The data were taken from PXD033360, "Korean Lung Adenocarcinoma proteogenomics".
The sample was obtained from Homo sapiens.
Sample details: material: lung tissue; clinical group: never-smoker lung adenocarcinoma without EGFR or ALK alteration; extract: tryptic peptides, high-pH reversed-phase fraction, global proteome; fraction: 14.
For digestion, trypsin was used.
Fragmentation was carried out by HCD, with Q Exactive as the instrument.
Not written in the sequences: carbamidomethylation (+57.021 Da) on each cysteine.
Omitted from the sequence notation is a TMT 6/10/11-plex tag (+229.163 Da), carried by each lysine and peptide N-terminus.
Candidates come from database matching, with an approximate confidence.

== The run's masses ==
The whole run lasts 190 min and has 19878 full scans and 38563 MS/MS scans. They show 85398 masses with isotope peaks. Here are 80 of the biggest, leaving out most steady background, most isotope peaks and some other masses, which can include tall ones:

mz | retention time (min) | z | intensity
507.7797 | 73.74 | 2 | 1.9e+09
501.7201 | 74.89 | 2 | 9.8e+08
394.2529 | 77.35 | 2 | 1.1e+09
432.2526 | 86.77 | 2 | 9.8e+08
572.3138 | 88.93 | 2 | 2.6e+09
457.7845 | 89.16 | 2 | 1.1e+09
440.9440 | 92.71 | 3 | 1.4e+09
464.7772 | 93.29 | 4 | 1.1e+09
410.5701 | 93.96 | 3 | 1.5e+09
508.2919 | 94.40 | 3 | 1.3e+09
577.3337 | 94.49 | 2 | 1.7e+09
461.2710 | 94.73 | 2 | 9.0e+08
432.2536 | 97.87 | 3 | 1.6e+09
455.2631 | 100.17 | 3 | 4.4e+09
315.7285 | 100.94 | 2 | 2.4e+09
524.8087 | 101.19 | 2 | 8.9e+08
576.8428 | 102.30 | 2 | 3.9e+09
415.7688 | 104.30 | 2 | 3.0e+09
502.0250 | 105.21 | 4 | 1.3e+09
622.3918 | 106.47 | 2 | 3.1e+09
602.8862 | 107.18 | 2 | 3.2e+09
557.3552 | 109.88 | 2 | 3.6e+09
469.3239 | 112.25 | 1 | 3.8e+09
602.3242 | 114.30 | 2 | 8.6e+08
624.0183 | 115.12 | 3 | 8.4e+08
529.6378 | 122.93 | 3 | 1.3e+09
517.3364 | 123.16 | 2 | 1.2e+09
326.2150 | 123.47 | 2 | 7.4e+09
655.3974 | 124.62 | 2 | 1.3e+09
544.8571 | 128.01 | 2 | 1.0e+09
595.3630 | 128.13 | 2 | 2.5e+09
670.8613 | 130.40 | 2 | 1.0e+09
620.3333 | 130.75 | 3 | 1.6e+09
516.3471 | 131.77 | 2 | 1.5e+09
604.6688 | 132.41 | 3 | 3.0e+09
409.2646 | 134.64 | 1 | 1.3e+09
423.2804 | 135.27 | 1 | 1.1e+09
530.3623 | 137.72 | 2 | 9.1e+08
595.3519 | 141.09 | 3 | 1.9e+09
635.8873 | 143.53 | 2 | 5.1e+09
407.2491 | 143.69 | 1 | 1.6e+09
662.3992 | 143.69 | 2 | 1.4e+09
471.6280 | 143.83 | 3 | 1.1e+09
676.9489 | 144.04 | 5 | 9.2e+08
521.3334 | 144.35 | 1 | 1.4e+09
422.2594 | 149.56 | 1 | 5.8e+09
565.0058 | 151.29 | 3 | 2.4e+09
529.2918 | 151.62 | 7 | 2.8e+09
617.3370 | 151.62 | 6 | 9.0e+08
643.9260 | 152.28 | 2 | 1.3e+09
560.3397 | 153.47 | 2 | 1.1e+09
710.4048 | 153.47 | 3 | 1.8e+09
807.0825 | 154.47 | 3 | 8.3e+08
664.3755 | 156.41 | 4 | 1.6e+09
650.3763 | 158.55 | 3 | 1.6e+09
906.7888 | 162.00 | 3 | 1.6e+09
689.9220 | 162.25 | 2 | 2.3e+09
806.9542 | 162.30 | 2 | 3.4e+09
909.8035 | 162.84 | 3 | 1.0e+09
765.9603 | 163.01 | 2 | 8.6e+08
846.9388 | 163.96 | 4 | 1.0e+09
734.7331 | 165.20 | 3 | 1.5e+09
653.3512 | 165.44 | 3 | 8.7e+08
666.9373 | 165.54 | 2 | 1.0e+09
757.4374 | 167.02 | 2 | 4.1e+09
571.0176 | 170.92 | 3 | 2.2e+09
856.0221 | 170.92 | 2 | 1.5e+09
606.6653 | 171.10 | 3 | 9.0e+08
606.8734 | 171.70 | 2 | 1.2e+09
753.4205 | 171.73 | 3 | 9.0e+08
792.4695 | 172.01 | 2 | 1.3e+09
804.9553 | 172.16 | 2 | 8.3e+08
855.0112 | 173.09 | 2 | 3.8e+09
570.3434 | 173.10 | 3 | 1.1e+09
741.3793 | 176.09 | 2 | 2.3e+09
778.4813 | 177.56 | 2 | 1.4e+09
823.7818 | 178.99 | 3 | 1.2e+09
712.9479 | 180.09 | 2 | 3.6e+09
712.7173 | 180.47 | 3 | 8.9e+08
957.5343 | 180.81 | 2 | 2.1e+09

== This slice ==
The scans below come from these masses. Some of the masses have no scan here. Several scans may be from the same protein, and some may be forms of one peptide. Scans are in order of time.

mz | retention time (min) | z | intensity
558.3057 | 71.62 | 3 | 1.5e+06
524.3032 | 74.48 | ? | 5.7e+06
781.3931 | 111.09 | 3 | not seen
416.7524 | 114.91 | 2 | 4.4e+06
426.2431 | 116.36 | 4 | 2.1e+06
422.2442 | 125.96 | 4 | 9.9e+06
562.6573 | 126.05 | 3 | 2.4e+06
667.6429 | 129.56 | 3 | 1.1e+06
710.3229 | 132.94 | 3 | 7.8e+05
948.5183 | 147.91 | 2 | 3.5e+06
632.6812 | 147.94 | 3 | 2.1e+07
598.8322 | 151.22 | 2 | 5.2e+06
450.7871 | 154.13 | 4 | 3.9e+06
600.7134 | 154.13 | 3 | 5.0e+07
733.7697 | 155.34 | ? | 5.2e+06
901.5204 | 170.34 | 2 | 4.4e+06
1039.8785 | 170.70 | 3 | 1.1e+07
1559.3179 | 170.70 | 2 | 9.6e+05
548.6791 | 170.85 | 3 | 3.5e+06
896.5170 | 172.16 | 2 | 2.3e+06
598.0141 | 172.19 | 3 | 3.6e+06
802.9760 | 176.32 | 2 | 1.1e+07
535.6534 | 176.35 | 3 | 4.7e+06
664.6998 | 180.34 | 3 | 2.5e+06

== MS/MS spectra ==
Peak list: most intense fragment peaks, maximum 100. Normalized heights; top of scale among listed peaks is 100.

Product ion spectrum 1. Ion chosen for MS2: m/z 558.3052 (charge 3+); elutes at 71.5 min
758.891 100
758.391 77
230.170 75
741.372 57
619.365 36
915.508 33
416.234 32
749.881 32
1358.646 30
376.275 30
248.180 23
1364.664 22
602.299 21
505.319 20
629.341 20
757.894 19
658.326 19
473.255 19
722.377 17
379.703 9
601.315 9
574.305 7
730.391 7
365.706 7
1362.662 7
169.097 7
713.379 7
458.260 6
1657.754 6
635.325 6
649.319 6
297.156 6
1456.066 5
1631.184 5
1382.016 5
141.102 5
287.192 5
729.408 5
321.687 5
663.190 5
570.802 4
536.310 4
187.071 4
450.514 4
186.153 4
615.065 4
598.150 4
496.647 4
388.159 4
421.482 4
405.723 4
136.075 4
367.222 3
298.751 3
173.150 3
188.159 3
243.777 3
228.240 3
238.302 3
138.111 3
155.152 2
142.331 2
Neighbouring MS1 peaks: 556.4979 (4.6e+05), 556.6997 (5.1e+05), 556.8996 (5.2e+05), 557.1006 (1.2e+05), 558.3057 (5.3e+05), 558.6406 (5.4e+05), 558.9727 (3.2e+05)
Annotated peaks: 376.28 y1, 505.32 y2, 619.37 y3, 915.51 y6, 458.26 y6(2+), 536.31 y7(2+), 629.34 y9(2+), 287.19 b1, 416.23 b2, 473.26 b3, 602.30 b4, 758.39 b5, 379.70 b5(2+), 649.32 b10(2+), 729.41 y4-H2O, 730.39 y4-NH3, 741.37 b5-NH3, 574.31 a4, 141.10 int PA-CO, 169.10 int PA, 187.07 int EG, 297.16 int PAQ, 230.17 tag ion
Match: GEGERPAQNEK
Assignment confidence: very strong
Close rivals: none in contention
From: Heterogeneous nuclear ribonucleoprotein M (HNRNPM, P52272)

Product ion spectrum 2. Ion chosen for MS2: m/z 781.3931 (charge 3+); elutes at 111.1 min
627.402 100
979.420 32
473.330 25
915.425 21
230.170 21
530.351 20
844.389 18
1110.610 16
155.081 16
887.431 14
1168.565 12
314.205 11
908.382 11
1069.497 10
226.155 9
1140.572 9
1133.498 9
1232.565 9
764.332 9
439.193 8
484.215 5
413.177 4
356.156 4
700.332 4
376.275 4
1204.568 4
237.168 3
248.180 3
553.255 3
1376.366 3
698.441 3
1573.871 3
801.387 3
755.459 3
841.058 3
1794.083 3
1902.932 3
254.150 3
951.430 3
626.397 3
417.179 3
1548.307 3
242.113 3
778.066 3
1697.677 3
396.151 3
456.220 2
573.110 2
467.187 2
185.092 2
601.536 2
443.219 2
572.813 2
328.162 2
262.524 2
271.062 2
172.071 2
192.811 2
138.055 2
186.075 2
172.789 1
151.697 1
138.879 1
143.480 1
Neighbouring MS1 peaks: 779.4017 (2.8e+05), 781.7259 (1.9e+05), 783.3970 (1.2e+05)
Annotated peaks: 376.28 y1, 473.33 y2, 237.17 y2(2+), 530.35 y3, 627.40 y4, 314.21 y4(2+), 698.44 y5, 755.46 y6, 1110.61 y10, 764.33 b4, 908.38 b6, 979.42 b7, 1133.50 b9, 1232.57 b10, 700.33 b4-CH4SO, 844.39 b6-CH4SO, 915.43 b7-CH4SO, 1069.50 b9-CH4SO, 1168.57 b10-CH4SO, 951.43 a7, 1204.57 a10, 155.08 int PG, 172.07 int GN, 185.09 int PS, 242.11 int PSG, 254.15 int PGV, 356.16 int PSGN, 413.18 int PSGNG, 484.22 int PSGNGA, 230.17 tag ion
Match: M[Oxidation]EEESGAPGVPSGNGAPGPK
Assignment confidence: very strong
Close rivals: none in contention
From: Heterogeneous nuclear ribonucleoprotein M (HNRNPM, P52272)

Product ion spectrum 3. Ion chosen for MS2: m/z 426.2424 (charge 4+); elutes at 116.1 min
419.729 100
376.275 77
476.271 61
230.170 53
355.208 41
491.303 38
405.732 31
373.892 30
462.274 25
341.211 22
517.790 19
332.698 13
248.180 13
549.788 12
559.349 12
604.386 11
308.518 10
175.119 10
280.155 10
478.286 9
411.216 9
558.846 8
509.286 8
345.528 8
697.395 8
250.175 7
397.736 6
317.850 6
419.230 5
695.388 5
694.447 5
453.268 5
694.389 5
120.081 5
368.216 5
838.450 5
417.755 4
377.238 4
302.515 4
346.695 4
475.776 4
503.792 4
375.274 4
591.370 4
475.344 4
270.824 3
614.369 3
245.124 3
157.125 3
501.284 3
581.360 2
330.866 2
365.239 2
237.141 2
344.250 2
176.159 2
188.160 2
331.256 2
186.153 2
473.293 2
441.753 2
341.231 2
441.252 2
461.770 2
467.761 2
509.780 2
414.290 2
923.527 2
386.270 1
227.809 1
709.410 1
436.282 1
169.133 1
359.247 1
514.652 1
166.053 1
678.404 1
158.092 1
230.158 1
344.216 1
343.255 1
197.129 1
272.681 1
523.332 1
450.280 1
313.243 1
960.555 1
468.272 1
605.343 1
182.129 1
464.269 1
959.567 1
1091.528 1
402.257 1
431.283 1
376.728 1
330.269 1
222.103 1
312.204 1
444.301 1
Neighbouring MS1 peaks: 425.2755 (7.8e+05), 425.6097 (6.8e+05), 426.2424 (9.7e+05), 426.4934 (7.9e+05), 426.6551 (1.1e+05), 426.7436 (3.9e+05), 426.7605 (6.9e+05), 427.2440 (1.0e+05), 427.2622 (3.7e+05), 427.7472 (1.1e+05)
Annotated peaks: 376.28 y1, 491.30 y2, 604.39 y3, 386.27 b1, 709.41 b3, 355.21 b3(2+), 237.14 b3(3+), 838.45 b4, 419.73 b4(2+), 280.16 b4(3+), 476.27 b5(2+), 317.85 b5(3+), 549.79 b6(2+), 359.25 y1-NH3, 473.29 y2-H2O, 346.70 b3-NH3(2+), 411.22 b4-NH3(2+), 467.76 b5-NH3(2+), 230.17 tag ion
Match: RWHELM[Oxidation]LDK
Assignment confidence: very strong
Close rivals: none in contention
From: Acid ceramidase (ASAH1, Q13510)

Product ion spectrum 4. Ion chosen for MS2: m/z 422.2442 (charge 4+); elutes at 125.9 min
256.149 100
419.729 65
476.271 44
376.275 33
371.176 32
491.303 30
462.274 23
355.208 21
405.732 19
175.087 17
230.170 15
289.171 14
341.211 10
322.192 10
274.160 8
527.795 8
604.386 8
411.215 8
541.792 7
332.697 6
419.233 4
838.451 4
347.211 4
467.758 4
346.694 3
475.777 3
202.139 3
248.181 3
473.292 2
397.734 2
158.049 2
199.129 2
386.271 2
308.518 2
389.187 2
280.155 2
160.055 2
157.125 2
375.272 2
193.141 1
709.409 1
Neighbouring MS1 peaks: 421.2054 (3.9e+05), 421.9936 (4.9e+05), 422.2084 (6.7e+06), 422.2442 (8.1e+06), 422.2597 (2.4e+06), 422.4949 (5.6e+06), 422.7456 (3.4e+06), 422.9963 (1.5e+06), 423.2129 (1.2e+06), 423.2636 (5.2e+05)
Relative to scan 3, the neutral mass is about 15.99 Da lighter. Shared peaks include that scan's b3(2+), b4, b4(2+), b4(3+), b5(2+), y1, y2 and y3. Shifted by that mass, divided by the ion's charge: that scan's b6(2+) to 541.79.
Annotated peaks: 376.28 y1, 491.30 y2, 604.39 y3, 386.27 b1, 709.41 b3, 355.21 b3(2+), 838.45 b4, 419.73 b4(2+), 280.16 b4(3+), 476.27 b5(2+), 541.79 b6(2+), 473.29 y2-H2O, 346.69 b3-NH3(2+), 411.22 b4-NH3(2+), 467.76 b5-NH3(2+), 230.17 tag ion
Match: RWHELMLDK
Assignment confidence: very strong
Close rivals: none in contention
From: Acid ceramidase (ASAH1, Q13510)

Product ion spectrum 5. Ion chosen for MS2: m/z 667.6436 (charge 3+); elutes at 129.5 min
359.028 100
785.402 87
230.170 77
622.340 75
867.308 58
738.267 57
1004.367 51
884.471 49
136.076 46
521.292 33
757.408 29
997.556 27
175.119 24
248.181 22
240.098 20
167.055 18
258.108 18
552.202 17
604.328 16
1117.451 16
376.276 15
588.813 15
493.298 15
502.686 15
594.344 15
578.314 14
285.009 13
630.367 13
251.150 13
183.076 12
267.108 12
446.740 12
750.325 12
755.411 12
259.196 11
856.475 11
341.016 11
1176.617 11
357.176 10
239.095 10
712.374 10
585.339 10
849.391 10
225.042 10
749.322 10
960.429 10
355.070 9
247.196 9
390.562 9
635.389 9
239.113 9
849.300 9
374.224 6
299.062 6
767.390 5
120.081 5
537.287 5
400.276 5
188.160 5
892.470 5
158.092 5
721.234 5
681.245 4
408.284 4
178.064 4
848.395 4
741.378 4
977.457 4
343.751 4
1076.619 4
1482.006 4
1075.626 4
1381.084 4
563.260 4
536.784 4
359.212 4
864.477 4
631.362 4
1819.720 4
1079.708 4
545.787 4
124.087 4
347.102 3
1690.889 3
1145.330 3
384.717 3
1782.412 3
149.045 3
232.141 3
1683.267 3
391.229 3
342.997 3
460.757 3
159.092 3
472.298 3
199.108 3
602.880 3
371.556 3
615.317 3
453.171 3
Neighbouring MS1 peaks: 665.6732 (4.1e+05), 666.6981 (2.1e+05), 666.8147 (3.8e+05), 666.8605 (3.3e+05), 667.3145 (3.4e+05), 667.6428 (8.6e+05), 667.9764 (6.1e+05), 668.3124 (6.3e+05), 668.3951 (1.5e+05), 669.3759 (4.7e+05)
Annotated peaks: 175.12 y1, 232.14 y2, 552.20 y4, 681.25 y5, 738.27 y6, 867.31 y7, 1004.37 y8, 502.69 y8(2+), 1117.45 y9, 374.22 b2, 521.29 b3, 622.34 b4, 785.40 b5, 884.47 b6, 997.56 b7, 158.09 y1-NH3, 721.23 y6-NH3, 849.30 y7-H2O, 604.33 b4-H2O, 767.39 b5-H2O, 493.30 a3, 594.34 a4, 757.41 a5, 856.48 a6, 239.11 int HE-CO, 251.15 int LH, 267.11 int HE, 347.10 int GEC, 453.17 int HEGE, 120.08 immonium F, 136.08 immonium Y, 230.17 tag ion
Match: SGFTYVLHEGECCGR
Assignment confidence: very strong
Close rivals: none in contention
From: von Willebrand factor (VWF, P04275)

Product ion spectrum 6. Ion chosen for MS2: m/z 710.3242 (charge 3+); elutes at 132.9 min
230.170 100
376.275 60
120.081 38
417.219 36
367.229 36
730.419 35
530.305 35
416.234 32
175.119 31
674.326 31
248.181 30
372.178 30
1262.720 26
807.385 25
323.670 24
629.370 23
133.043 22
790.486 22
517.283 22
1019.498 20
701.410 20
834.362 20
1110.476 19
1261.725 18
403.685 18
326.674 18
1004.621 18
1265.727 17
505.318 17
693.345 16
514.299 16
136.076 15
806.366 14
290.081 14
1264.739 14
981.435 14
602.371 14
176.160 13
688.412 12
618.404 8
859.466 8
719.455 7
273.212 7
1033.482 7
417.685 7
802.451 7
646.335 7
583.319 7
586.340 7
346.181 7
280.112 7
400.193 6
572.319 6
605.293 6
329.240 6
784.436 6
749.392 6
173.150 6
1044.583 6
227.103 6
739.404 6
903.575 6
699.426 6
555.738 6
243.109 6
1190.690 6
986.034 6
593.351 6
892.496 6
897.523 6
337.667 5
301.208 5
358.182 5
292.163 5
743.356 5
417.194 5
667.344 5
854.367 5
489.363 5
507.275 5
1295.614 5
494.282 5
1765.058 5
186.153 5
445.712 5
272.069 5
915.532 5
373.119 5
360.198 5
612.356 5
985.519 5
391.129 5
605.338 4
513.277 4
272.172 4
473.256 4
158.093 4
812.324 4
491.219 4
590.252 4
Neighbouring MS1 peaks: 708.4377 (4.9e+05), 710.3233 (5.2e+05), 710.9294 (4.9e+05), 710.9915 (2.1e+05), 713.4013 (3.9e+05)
Annotated peaks: 175.12 y1, 360.20 y3, 417.22 y4, 530.31 y5, 629.37 y6, 730.42 y7, 859.47 y8, 1019.50 y9, 1295.61 y11, 367.23 b1, 514.30 b2, 674.33 b3, 337.67 b3(2+), 834.36 b4, 417.69 b4(2+), 981.44 b5, 491.22 b5(2+), 1110.48 b6, 555.74 b6(2+), 158.09 y1-NH3, 400.19 y4-NH3, 513.28 y5-NH3, 612.36 y6-NH3, 646.34 a3, 806.37 a4, 243.11 int GGQ, 373.12 int CET-H2O, 391.13 int CET, 120.08 immonium F, 133.04 immonium C(cam), 230.17 tag ion
Match: HFCCFECETVLGGQR
Assignment confidence: very strong
Close rivals: none in contention
From: Prickle-like protein 2 (PRICKLE2, Q7Z3G6)
Likely co-fragmented peptide: ADTIATIEK (2+), giving 376.28 y1, 416.23 b2, 505.32 y2, 517.28 b3, 618.40 y3, 719.46 y4, 790.49 y5, 802.45 b6, 903.58 y6, 915.53 b7, 1004.62 y7, 1044.58 b8

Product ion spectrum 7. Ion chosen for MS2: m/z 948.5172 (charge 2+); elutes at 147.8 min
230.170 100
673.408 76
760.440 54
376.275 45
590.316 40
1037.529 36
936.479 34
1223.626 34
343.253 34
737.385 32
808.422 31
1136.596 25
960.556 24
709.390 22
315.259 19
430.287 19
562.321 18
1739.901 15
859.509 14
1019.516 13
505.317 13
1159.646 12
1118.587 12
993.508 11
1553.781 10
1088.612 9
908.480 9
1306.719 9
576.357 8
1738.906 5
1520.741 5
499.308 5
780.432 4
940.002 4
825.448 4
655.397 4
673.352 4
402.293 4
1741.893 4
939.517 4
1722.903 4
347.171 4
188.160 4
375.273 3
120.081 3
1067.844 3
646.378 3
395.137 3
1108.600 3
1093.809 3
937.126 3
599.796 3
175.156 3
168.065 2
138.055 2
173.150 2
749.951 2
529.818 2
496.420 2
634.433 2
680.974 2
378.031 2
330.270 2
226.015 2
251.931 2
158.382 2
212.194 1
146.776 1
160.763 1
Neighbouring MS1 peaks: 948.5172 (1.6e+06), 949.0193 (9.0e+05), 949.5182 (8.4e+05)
Annotated peaks: 376.28 y1, 505.32 y2, 576.36 y3, 673.41 y4, 760.44 y5, 859.51 y6, 960.56 y7, 1088.61 y8, 1159.65 y9, 1306.72 y10, 1553.78 y12, 343.25 b1, 430.29 b2, 590.32 b3, 737.39 b4, 808.42 b5, 936.48 b6, 1037.53 b7, 1136.60 b8, 1223.63 b9, 655.40 y4-H2O, 1019.52 b7-H2O, 1118.59 b8-H2O, 315.26 a1, 402.29 a2, 562.32 a3, 709.39 a4, 780.43 a5, 908.48 a6, 1108.60 a8, 939.52 precursor-H2O(2+), 940.00 precursor-NH3(2+), 347.17 int FAQ, 395.14 int SCF, 120.08 immonium F, 230.17 tag ion
Match: LSCFAQTVSPAEK
Assignment confidence: very strong
Close rivals: none in contention
From: Fascin (FSCN1, Q16658)

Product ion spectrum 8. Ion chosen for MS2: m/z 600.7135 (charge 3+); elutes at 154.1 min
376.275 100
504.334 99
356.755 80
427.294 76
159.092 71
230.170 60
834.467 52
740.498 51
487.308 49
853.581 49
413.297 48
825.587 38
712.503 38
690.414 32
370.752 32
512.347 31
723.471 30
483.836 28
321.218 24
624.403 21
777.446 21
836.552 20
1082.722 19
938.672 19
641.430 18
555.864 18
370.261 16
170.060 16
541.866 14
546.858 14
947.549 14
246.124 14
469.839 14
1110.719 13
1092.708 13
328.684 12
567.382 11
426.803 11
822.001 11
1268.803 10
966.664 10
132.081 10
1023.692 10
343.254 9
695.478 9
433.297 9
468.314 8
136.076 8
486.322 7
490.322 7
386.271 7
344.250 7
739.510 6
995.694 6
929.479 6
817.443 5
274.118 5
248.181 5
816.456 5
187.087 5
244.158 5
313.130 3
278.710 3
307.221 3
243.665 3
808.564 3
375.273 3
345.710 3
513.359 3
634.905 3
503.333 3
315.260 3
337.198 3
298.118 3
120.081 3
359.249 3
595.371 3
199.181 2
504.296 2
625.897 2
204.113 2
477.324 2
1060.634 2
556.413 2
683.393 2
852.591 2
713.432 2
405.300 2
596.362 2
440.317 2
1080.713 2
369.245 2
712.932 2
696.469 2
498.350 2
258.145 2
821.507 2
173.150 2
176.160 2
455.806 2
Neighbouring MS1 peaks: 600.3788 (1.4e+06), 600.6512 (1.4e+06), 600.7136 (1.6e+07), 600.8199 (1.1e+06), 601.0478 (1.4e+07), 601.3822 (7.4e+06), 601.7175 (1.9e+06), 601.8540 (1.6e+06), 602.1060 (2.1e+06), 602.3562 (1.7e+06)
Annotated peaks: 376.28 y1, 504.33 y2, 690.41 y3, 345.71 y3(2+), 777.45 y4, 834.47 y5, 947.55 y6, 1060.63 y7, 386.27 b1, 641.43 b4, 321.22 b4(2+), 740.50 b5, 370.75 b5(2+), 853.58 b6, 427.29 b6(2+), 966.66 b7, 483.84 b7(2+), 1023.69 b8, 512.35 b8(2+), 1110.72 b9, 555.86 b9(2+), 712.93 b11(2+), 359.25 y1-NH3, 486.32 y2-H2O, 487.31 y2-NH3, 244.16 y2-NH3(2+), 337.20 y3-NH3(2+), 816.46 y5-H2O, 817.44 y5-NH3, 468.31 b2-NH3, 567.38 b3-NH3, 624.40 b4-NH3, 723.47 b5-NH3, 836.55 b6-NH3, 1092.71 b9-H2O, 546.86 b9-H2O(2+), 556.41 a3, 712.50 a5, 825.59 a6, 938.67 a7, 995.69 a8, 1082.72 a9, 246.12 int SW-CO, 258.15 int LGS, 274.12 int SW, 159.09 immonium W, 230.17 tag ion, 713.43 b11(2+)+i
Match: RVVGVLLGSWQK
Assignment confidence: very strong
Close rivals: none in contention
From: 26S proteasome non-ATPase regulatory subunit 7 (PSMD7, P51665)

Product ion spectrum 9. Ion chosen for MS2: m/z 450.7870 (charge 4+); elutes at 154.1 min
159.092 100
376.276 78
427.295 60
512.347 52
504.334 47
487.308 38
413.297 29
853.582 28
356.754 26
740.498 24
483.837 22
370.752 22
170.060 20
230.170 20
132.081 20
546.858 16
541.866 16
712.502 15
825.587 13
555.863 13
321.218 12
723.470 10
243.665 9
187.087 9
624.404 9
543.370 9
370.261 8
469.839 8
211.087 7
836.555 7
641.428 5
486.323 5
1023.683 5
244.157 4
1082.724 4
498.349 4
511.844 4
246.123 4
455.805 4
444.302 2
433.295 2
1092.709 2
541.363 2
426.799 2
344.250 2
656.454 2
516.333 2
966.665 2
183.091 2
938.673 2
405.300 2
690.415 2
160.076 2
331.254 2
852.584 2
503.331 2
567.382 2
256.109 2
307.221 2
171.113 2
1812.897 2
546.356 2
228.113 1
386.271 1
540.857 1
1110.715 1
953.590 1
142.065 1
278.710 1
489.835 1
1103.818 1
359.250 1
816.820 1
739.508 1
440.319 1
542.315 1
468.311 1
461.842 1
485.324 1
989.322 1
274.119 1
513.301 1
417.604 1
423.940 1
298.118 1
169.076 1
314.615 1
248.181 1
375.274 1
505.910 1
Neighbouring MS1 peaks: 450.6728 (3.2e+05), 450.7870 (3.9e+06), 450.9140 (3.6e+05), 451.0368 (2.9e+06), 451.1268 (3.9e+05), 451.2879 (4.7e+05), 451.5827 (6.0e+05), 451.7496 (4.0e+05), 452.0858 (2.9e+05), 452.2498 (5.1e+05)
Same neutral mass as scan 8, in a different charge state and at about the same time. Recurring here: that scan's b7(2+), b8, b8(2+), b9, b9(2+), y1, y2 and y3.
Annotated peaks: 376.28 y1, 504.33 y2, 690.42 y3, 386.27 b1, 641.43 b4, 321.22 b4(2+), 740.50 b5, 370.75 b5(2+), 853.58 b6, 427.30 b6(2+), 966.67 b7, 483.84 b7(2+), 1023.68 b8, 512.35 b8(2+), 1110.72 b9, 555.86 b9(2+), 359.25 y1-NH3, 486.32 y2-H2O, 487.31 y2-NH3, 244.16 y2-NH3(2+), 468.31 b2-NH3, 567.38 b3-NH3, 624.40 b4-NH3, 723.47 b5-NH3, 836.56 b6-NH3, 1092.71 b9-H2O, 546.86 b9-H2O(2+), 712.50 a5, 825.59 a6, 938.67 a7, 1082.72 a9, 171.11 int LG, 246.12 int SW-CO, 256.11 int SW-H2O, 274.12 int SW, 159.09 immonium W, 230.17 tag ion
Match: RVVGVLLGSWQK
Assignment confidence: very strong
Close rivals: none in contention
From: 26S proteasome non-ATPase regulatory subunit 7 (PSMD7, P51665)

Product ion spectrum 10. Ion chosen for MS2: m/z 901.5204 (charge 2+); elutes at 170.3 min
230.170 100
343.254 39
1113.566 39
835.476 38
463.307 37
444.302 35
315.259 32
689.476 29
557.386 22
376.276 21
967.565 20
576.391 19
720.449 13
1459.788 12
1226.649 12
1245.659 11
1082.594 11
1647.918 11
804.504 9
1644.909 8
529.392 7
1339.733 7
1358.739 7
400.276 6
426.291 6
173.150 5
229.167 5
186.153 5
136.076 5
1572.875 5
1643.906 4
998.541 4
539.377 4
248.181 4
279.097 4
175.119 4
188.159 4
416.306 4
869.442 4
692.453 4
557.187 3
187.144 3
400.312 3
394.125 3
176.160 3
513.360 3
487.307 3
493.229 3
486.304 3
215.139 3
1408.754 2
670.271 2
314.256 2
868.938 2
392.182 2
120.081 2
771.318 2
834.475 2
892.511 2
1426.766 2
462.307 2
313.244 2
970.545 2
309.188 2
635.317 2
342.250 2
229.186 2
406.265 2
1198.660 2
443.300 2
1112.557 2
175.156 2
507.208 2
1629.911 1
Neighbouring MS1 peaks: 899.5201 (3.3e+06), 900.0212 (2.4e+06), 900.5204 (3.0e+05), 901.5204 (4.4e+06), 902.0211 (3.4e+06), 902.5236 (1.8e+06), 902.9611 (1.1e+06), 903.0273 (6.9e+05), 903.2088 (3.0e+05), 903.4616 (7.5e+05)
Annotated peaks: 376.28 y1, 463.31 y2, 576.39 y3, 689.48 y4, 804.50 y5, 967.57 y6, 1082.59 y7, 1245.66 y8, 1358.74 y9, 1459.79 y10, 343.25 b1, 444.30 b2, 557.39 b3, 720.45 b4, 835.48 b5, 998.54 b6, 1113.57 b7, 1226.65 b8, 1339.73 b9, 1426.77 b10, 426.29 b2-H2O, 539.38 b3-H2O, 1408.75 b10-H2O, 315.26 a1, 416.31 a2, 529.39 a3, 692.45 a4, 970.55 a6, 1198.66 a8, 892.51 precursor-H2O(2+), 187.14 int TL-CO, 215.14 int TL, 279.10 int YD, 392.18 int LYD, 394.13 int DYD, 493.23 int TLYD, 507.21 int DYDL, 557.19 int YDYD, 136.08 immonium Y, 230.17 tag ion
Match: ITLYDYDLLSK
Assignment confidence: very strong
Close rivals: none in contention
From: Dysferlin (DYSF, O75923)

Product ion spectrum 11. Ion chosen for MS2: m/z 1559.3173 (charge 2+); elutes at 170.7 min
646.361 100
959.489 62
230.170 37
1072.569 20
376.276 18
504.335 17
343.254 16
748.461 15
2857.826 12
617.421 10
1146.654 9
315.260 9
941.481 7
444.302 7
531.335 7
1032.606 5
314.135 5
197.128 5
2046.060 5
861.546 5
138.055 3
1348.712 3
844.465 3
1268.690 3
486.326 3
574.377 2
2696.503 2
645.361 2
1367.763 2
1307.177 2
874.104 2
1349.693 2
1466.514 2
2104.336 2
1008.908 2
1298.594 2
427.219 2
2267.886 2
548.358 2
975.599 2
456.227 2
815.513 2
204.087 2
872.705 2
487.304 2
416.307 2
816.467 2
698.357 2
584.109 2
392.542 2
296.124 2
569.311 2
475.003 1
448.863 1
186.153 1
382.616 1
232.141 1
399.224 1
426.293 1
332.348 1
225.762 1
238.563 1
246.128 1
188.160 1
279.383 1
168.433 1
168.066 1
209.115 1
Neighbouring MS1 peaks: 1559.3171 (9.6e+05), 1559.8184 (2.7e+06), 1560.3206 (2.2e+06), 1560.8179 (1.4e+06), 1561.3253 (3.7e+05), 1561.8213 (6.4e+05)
Annotated peaks: 376.28 y1, 504.34 y2, 617.42 y3, 748.46 y4, 861.55 y5, 1032.61 y7, 1146.65 y8, 1348.71 y10, 2046.06 y16, 343.25 b1, 444.30 b2, 531.34 b3, 646.36 b4, 844.47 b6, 959.49 b7, 1072.57 b8, 1268.69 b10, 1367.76 b11, 486.33 y2-H2O, 487.30 y2-NH3, 426.29 b2-H2O, 941.48 b7-H2O, 315.26 a1, 416.31 a2, 816.47 a6, 197.13 int PV, 296.12 int DPT-H2O, 314.14 int DPT, 427.22 int PTDI, 456.23 int PVVC, 569.31 int PVVCL, 698.36 int PVVCLE, 230.17 tag ion
Match: LTSDPTDIPVVCLESDNGNIMIQK
Assignment confidence: very strong
Close rivals: none in contention
From: Ragulator complex protein LAMTOR5 (LAMTOR5, O43504)

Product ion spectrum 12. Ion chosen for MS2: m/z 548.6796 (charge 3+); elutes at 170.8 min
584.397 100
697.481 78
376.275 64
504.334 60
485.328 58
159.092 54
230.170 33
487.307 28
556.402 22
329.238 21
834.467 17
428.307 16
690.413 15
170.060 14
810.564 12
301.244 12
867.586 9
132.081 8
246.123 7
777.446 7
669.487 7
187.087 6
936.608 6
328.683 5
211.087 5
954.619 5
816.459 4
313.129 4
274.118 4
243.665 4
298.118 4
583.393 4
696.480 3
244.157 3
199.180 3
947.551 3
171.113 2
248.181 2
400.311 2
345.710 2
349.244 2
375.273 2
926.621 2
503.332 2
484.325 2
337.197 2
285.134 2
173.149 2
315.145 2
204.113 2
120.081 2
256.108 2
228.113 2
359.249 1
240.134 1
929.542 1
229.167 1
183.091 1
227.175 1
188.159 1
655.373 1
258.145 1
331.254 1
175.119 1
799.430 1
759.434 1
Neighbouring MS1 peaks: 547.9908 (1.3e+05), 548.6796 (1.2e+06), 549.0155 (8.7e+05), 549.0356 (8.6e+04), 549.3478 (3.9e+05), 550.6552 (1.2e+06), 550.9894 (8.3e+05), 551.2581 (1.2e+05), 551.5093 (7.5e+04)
Compared with scan 8, this peptide measures about 156.10 Da lighter. Recurring here: scan 8's y1, y2, y3, y3(2+), y4, y5 and y6. Moved by the same mass: scan 8's b4 to 485.33 (b3 here), b5 to 584.40 (b4 here), b6 to 697.48 (b5 here), b7 to 810.56 (b6 here), b8 to 867.59 (b7 here).
Annotated peaks: 376.28 y1, 504.33 y2, 690.41 y3, 345.71 y3(2+), 777.45 y4, 834.47 y5, 947.55 y6, 329.24 b1, 428.31 b2, 485.33 b3, 584.40 b4, 697.48 b5, 810.56 b6, 867.59 b7, 954.62 b8, 359.25 y1-NH3, 487.31 y2-NH3, 244.16 y2-NH3(2+), 337.20 y3-NH3(2+), 759.43 y4-H2O, 816.46 y5-H2O, 929.54 y6-H2O, 936.61 b8-H2O, 301.24 a1, 400.31 a2, 556.40 a4, 669.49 a5, 926.62 a8, 171.11 int LG, 199.18 int LL-CO, 227.18 int LL, 240.13 int LGS-H2O, 246.12 int SW-CO, 256.11 int SW-H2O, 258.15 int LGS, 274.12 int SW, 315.15 int WQ, 159.09 immonium W, 230.17 tag ion
Match: VVGVLLGSWQK
Assignment confidence: very strong
Close rivals: none in contention
From: 26S proteasome non-ATPase regulatory subunit 7 (PSMD7, P51665)

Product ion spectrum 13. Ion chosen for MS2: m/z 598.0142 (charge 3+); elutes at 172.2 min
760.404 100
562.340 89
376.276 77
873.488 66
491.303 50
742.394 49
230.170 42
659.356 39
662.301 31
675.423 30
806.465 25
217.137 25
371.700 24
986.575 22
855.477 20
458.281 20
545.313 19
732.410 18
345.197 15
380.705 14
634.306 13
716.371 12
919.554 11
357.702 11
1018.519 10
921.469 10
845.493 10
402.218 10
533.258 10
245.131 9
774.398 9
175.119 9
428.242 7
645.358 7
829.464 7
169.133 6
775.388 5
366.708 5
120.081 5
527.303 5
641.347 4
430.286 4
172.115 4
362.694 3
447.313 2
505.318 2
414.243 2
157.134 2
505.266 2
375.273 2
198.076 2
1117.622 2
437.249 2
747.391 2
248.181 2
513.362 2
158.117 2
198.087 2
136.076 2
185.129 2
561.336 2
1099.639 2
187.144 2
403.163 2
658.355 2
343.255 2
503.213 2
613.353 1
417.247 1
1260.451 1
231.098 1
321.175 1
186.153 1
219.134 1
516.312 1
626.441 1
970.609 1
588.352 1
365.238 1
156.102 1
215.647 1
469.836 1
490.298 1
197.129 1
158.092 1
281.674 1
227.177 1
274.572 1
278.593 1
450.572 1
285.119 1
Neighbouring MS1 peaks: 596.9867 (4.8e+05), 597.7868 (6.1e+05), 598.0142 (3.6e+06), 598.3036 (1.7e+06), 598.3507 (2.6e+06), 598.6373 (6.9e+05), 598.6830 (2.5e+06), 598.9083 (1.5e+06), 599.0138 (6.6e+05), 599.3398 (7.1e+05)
Annotated peaks: 376.28 y1, 491.30 y2, 562.34 y3, 281.67 y3(2+), 675.42 y4, 806.47 y5, 919.55 y6, 345.20 b1, 458.28 b2, 545.31 b3, 659.36 b4, 760.40 b5, 873.49 b6, 986.58 b7, 1117.62 b8, 527.30 b3-H2O, 641.35 b4-H2O, 742.39 b5-H2O, 855.48 b6-H2O, 430.29 a2, 732.41 a5, 845.49 a6, 157.13 int LA-CO, 185.13 int LA, 217.14 int IM-CO, 227.18 int LI, 245.13 int IM, 230.17 tag ion
Match: DISNTLIMLADK
Assignment confidence: very strong
Close rivals: none in contention
From: Metastasis-associated protein MTA3 (MTA3, Q9BTC8)

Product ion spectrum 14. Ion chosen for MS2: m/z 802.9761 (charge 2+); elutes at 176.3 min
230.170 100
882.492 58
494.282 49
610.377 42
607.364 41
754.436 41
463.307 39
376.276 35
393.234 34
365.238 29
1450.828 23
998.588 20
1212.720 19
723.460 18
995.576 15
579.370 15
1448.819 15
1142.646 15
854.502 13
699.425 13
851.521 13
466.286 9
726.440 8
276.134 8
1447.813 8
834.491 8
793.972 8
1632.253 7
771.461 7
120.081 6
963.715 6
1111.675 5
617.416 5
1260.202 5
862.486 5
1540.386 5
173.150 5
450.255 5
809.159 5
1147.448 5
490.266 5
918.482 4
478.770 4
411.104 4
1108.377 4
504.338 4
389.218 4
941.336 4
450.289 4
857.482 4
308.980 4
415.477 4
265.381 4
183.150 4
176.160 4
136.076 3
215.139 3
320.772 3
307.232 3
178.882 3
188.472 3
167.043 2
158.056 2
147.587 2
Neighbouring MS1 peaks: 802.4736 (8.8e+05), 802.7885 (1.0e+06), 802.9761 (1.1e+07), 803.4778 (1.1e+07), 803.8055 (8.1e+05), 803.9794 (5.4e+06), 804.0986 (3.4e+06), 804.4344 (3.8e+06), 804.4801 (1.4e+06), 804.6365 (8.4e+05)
Annotated peaks: 376.28 y1, 463.31 y2, 610.38 y3, 723.46 y4, 851.52 y5, 998.59 y6, 1111.68 y7, 1212.72 y8, 393.23 b1, 494.28 b2, 607.36 b3, 754.44 b4, 882.49 b5, 995.58 b6, 1142.65 b7, 834.49 y5-NH3, 365.24 a1, 466.29 a2, 579.37 a3, 726.44 a4, 854.50 a5, 793.97 precursor-H2O(2+), 215.14 int TL, 276.13 int FQ, 389.22 int LFQ, 490.27 int TLFQ, 120.08 immonium F, 136.08 immonium Y, 230.17 tag ion
Match: YTLFQIFSK
Assignment confidence: very strong
Close rivals: none in contention
From: von Willebrand factor (VWF, P04275)

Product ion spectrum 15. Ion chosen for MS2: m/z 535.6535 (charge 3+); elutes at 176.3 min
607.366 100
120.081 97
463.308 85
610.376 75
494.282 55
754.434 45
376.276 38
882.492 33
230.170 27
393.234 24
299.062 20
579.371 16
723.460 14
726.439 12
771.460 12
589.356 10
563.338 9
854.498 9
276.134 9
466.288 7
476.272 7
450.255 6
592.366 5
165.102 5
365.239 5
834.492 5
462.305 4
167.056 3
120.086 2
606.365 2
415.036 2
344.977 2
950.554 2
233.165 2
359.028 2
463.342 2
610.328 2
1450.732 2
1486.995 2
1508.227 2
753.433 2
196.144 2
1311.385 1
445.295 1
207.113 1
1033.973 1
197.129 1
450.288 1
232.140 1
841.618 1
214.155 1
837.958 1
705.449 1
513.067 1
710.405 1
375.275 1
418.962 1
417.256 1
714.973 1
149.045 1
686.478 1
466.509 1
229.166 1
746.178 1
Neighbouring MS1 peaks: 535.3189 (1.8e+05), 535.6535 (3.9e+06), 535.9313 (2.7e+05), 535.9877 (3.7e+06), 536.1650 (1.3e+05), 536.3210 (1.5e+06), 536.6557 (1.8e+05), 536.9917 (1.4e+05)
Same neutral mass as scan 14, at another charge and at about the same time. Recurring here: scan 14's b2, b3, b4, b5, y1, y2, y3 and y4.
Annotated peaks: 376.28 y1, 463.31 y2, 610.38 y3, 723.46 y4, 393.23 b1, 494.28 b2, 607.37 b3, 754.43 b4, 882.49 b5, 445.30 y2-H2O, 592.37 y3-H2O, 705.45 y4-H2O, 834.49 y5-NH3, 417.26 y5-H2O(2+), 476.27 b2-H2O, 589.36 b3-H2O, 365.24 a1, 466.29 a2, 579.37 a3, 726.44 a4, 854.50 a5, 276.13 int FQ, 120.08 immonium F, 230.17 tag ion
Match: YTLFQIFSK
Assignment confidence: very strong
Close rivals: none in contention
From: von Willebrand factor (VWF, P04275)

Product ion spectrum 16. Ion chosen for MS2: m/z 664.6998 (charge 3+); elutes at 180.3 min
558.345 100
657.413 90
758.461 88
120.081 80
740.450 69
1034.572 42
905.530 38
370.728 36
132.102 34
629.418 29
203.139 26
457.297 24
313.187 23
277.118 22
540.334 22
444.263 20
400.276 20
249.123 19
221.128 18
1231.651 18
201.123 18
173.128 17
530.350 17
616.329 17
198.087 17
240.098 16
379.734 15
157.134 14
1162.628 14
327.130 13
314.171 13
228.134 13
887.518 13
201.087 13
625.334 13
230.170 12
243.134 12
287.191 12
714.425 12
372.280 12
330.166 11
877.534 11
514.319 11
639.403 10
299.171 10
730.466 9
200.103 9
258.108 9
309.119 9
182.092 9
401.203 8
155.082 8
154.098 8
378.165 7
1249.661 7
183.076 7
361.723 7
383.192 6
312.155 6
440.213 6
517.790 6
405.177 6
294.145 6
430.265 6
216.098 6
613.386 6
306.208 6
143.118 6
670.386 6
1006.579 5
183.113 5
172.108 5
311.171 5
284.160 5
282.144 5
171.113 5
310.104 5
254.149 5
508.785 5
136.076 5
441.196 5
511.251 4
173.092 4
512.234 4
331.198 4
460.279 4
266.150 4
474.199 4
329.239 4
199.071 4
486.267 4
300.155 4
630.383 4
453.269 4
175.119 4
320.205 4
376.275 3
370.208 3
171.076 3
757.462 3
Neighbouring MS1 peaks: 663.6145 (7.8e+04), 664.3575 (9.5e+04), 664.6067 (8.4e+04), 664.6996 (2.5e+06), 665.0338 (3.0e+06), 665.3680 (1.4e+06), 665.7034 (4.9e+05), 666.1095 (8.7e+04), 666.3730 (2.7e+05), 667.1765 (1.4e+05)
Annotated peaks: 132.10 y1, 203.14 y2, 331.20 y3, 430.27 y4, 287.19 b1, 400.28 b2, 457.30 b3, 558.35 b4, 657.41 b5, 758.46 b6, 905.53 b7, 1034.57 b8, 1162.63 b9, 1249.66 b10, 313.19 y3-H2O, 314.17 y3-NH3, 540.33 b4-H2O, 639.40 b5-H2O, 740.45 b6-H2O, 887.52 b7-H2O, 1231.65 b10-H2O, 372.28 a2, 530.35 a4, 629.42 a5, 730.47 a6, 877.53 a7, 1006.58 a8, 143.12 int IG-CO, 171.11 int IG, 172.11 int QA-CO, 173.09 int EA-CO, 173.13 int TV-CO, 183.08 int EA-H2O, 183.11 int TV-H2O, 198.09 int QS-H2O, 200.10 int QA, 201.09 int EA, 201.12 int TV, 216.10 int QS, 221.13 int TF-CO, 228.13 int VQ, 240.10 int EQ-H2O, 243.13 int IE, 249.12 int TF, 258.11 int EQ, 277.12 int FE, 282.14 int EAV-H2O, 299.17 int AVQ, 300.16 int EAV, 312.16 int SIE-H2O, 330.17 int SIE, 370.21 int AVQA, 378.17 int TFE, 401.20 int SIEA, 405.18 int FEQ, 120.08 immonium F, 230.17 tag ion
Match: GIGTVTFEQSIEAVQAI
Assignment confidence: very strong
Close rivals: none in contention
From: Heterogeneous nuclear ribonucleoprotein M (HNRNPM, P52272)

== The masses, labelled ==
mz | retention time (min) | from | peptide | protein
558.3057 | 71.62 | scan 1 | GEGERPAQNEK | HNRNPM
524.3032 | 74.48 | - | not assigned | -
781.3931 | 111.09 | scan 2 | M[Oxidation]EEESGAPGVPSGNGAPGPK | HNRNPM
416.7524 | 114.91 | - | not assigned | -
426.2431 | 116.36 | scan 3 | RWHELM[Oxidation]LDK | ASAH1
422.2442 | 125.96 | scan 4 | RWHELMLDK | ASAH1
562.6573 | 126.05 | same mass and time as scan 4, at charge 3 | RWHELMLDK | ASAH1
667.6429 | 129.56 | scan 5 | SGFTYVLHEGECCGR | VWF
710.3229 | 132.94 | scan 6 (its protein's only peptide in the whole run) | HFCCFECETVLGGQR | PRICKLE2 (rests on one peptide)
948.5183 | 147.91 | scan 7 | LSCFAQTVSPAEK | FSCN1
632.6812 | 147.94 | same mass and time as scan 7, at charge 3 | LSCFAQTVSPAEK | FSCN1
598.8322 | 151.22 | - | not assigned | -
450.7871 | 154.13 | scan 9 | RVVGVLLGSWQK | PSMD7
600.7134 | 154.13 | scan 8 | RVVGVLLGSWQK | PSMD7
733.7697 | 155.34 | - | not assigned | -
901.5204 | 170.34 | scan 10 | ITLYDYDLLSK | DYSF
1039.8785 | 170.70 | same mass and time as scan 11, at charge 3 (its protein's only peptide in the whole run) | LTSDPTDIPVVCLESDNGNIMIQK | LAMTOR5 (rests on one peptide)
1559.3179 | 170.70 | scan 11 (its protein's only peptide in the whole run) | LTSDPTDIPVVCLESDNGNIMIQK | LAMTOR5 (rests on one peptide)
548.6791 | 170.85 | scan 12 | VVGVLLGSWQK | PSMD7
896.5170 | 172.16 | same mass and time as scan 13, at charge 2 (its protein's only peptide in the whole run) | DISNTLIMLADK | MTA3 (rests on one peptide)
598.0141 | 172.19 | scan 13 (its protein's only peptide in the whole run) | DISNTLIMLADK | MTA3 (rests on one peptide)
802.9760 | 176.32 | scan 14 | YTLFQIFSK | VWF
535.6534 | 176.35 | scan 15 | YTLFQIFSK | VWF
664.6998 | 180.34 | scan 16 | GIGTVTFEQSIEAVQAI | HNRNPM

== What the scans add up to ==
- Scans 1, 2 and 16: 3 peptides of Heterogeneous nuclear ribonucleoprotein M (HNRNPM, P52272). These scans cover residues 18-48 and 245-261 of its 730 residues.
- Scans 5, 14 and 15: 2 peptides of von Willebrand factor (VWF, P04275). These scans cover residues 1363-1371 and 2479-2493 of its 2813 residues.
- Scans 8, 9 and 12: 2 peptides of 26S proteasome non-ATPase regulatory subunit 7 (PSMD7, P51665). These scans cover residues 34-45 of its 324 residues.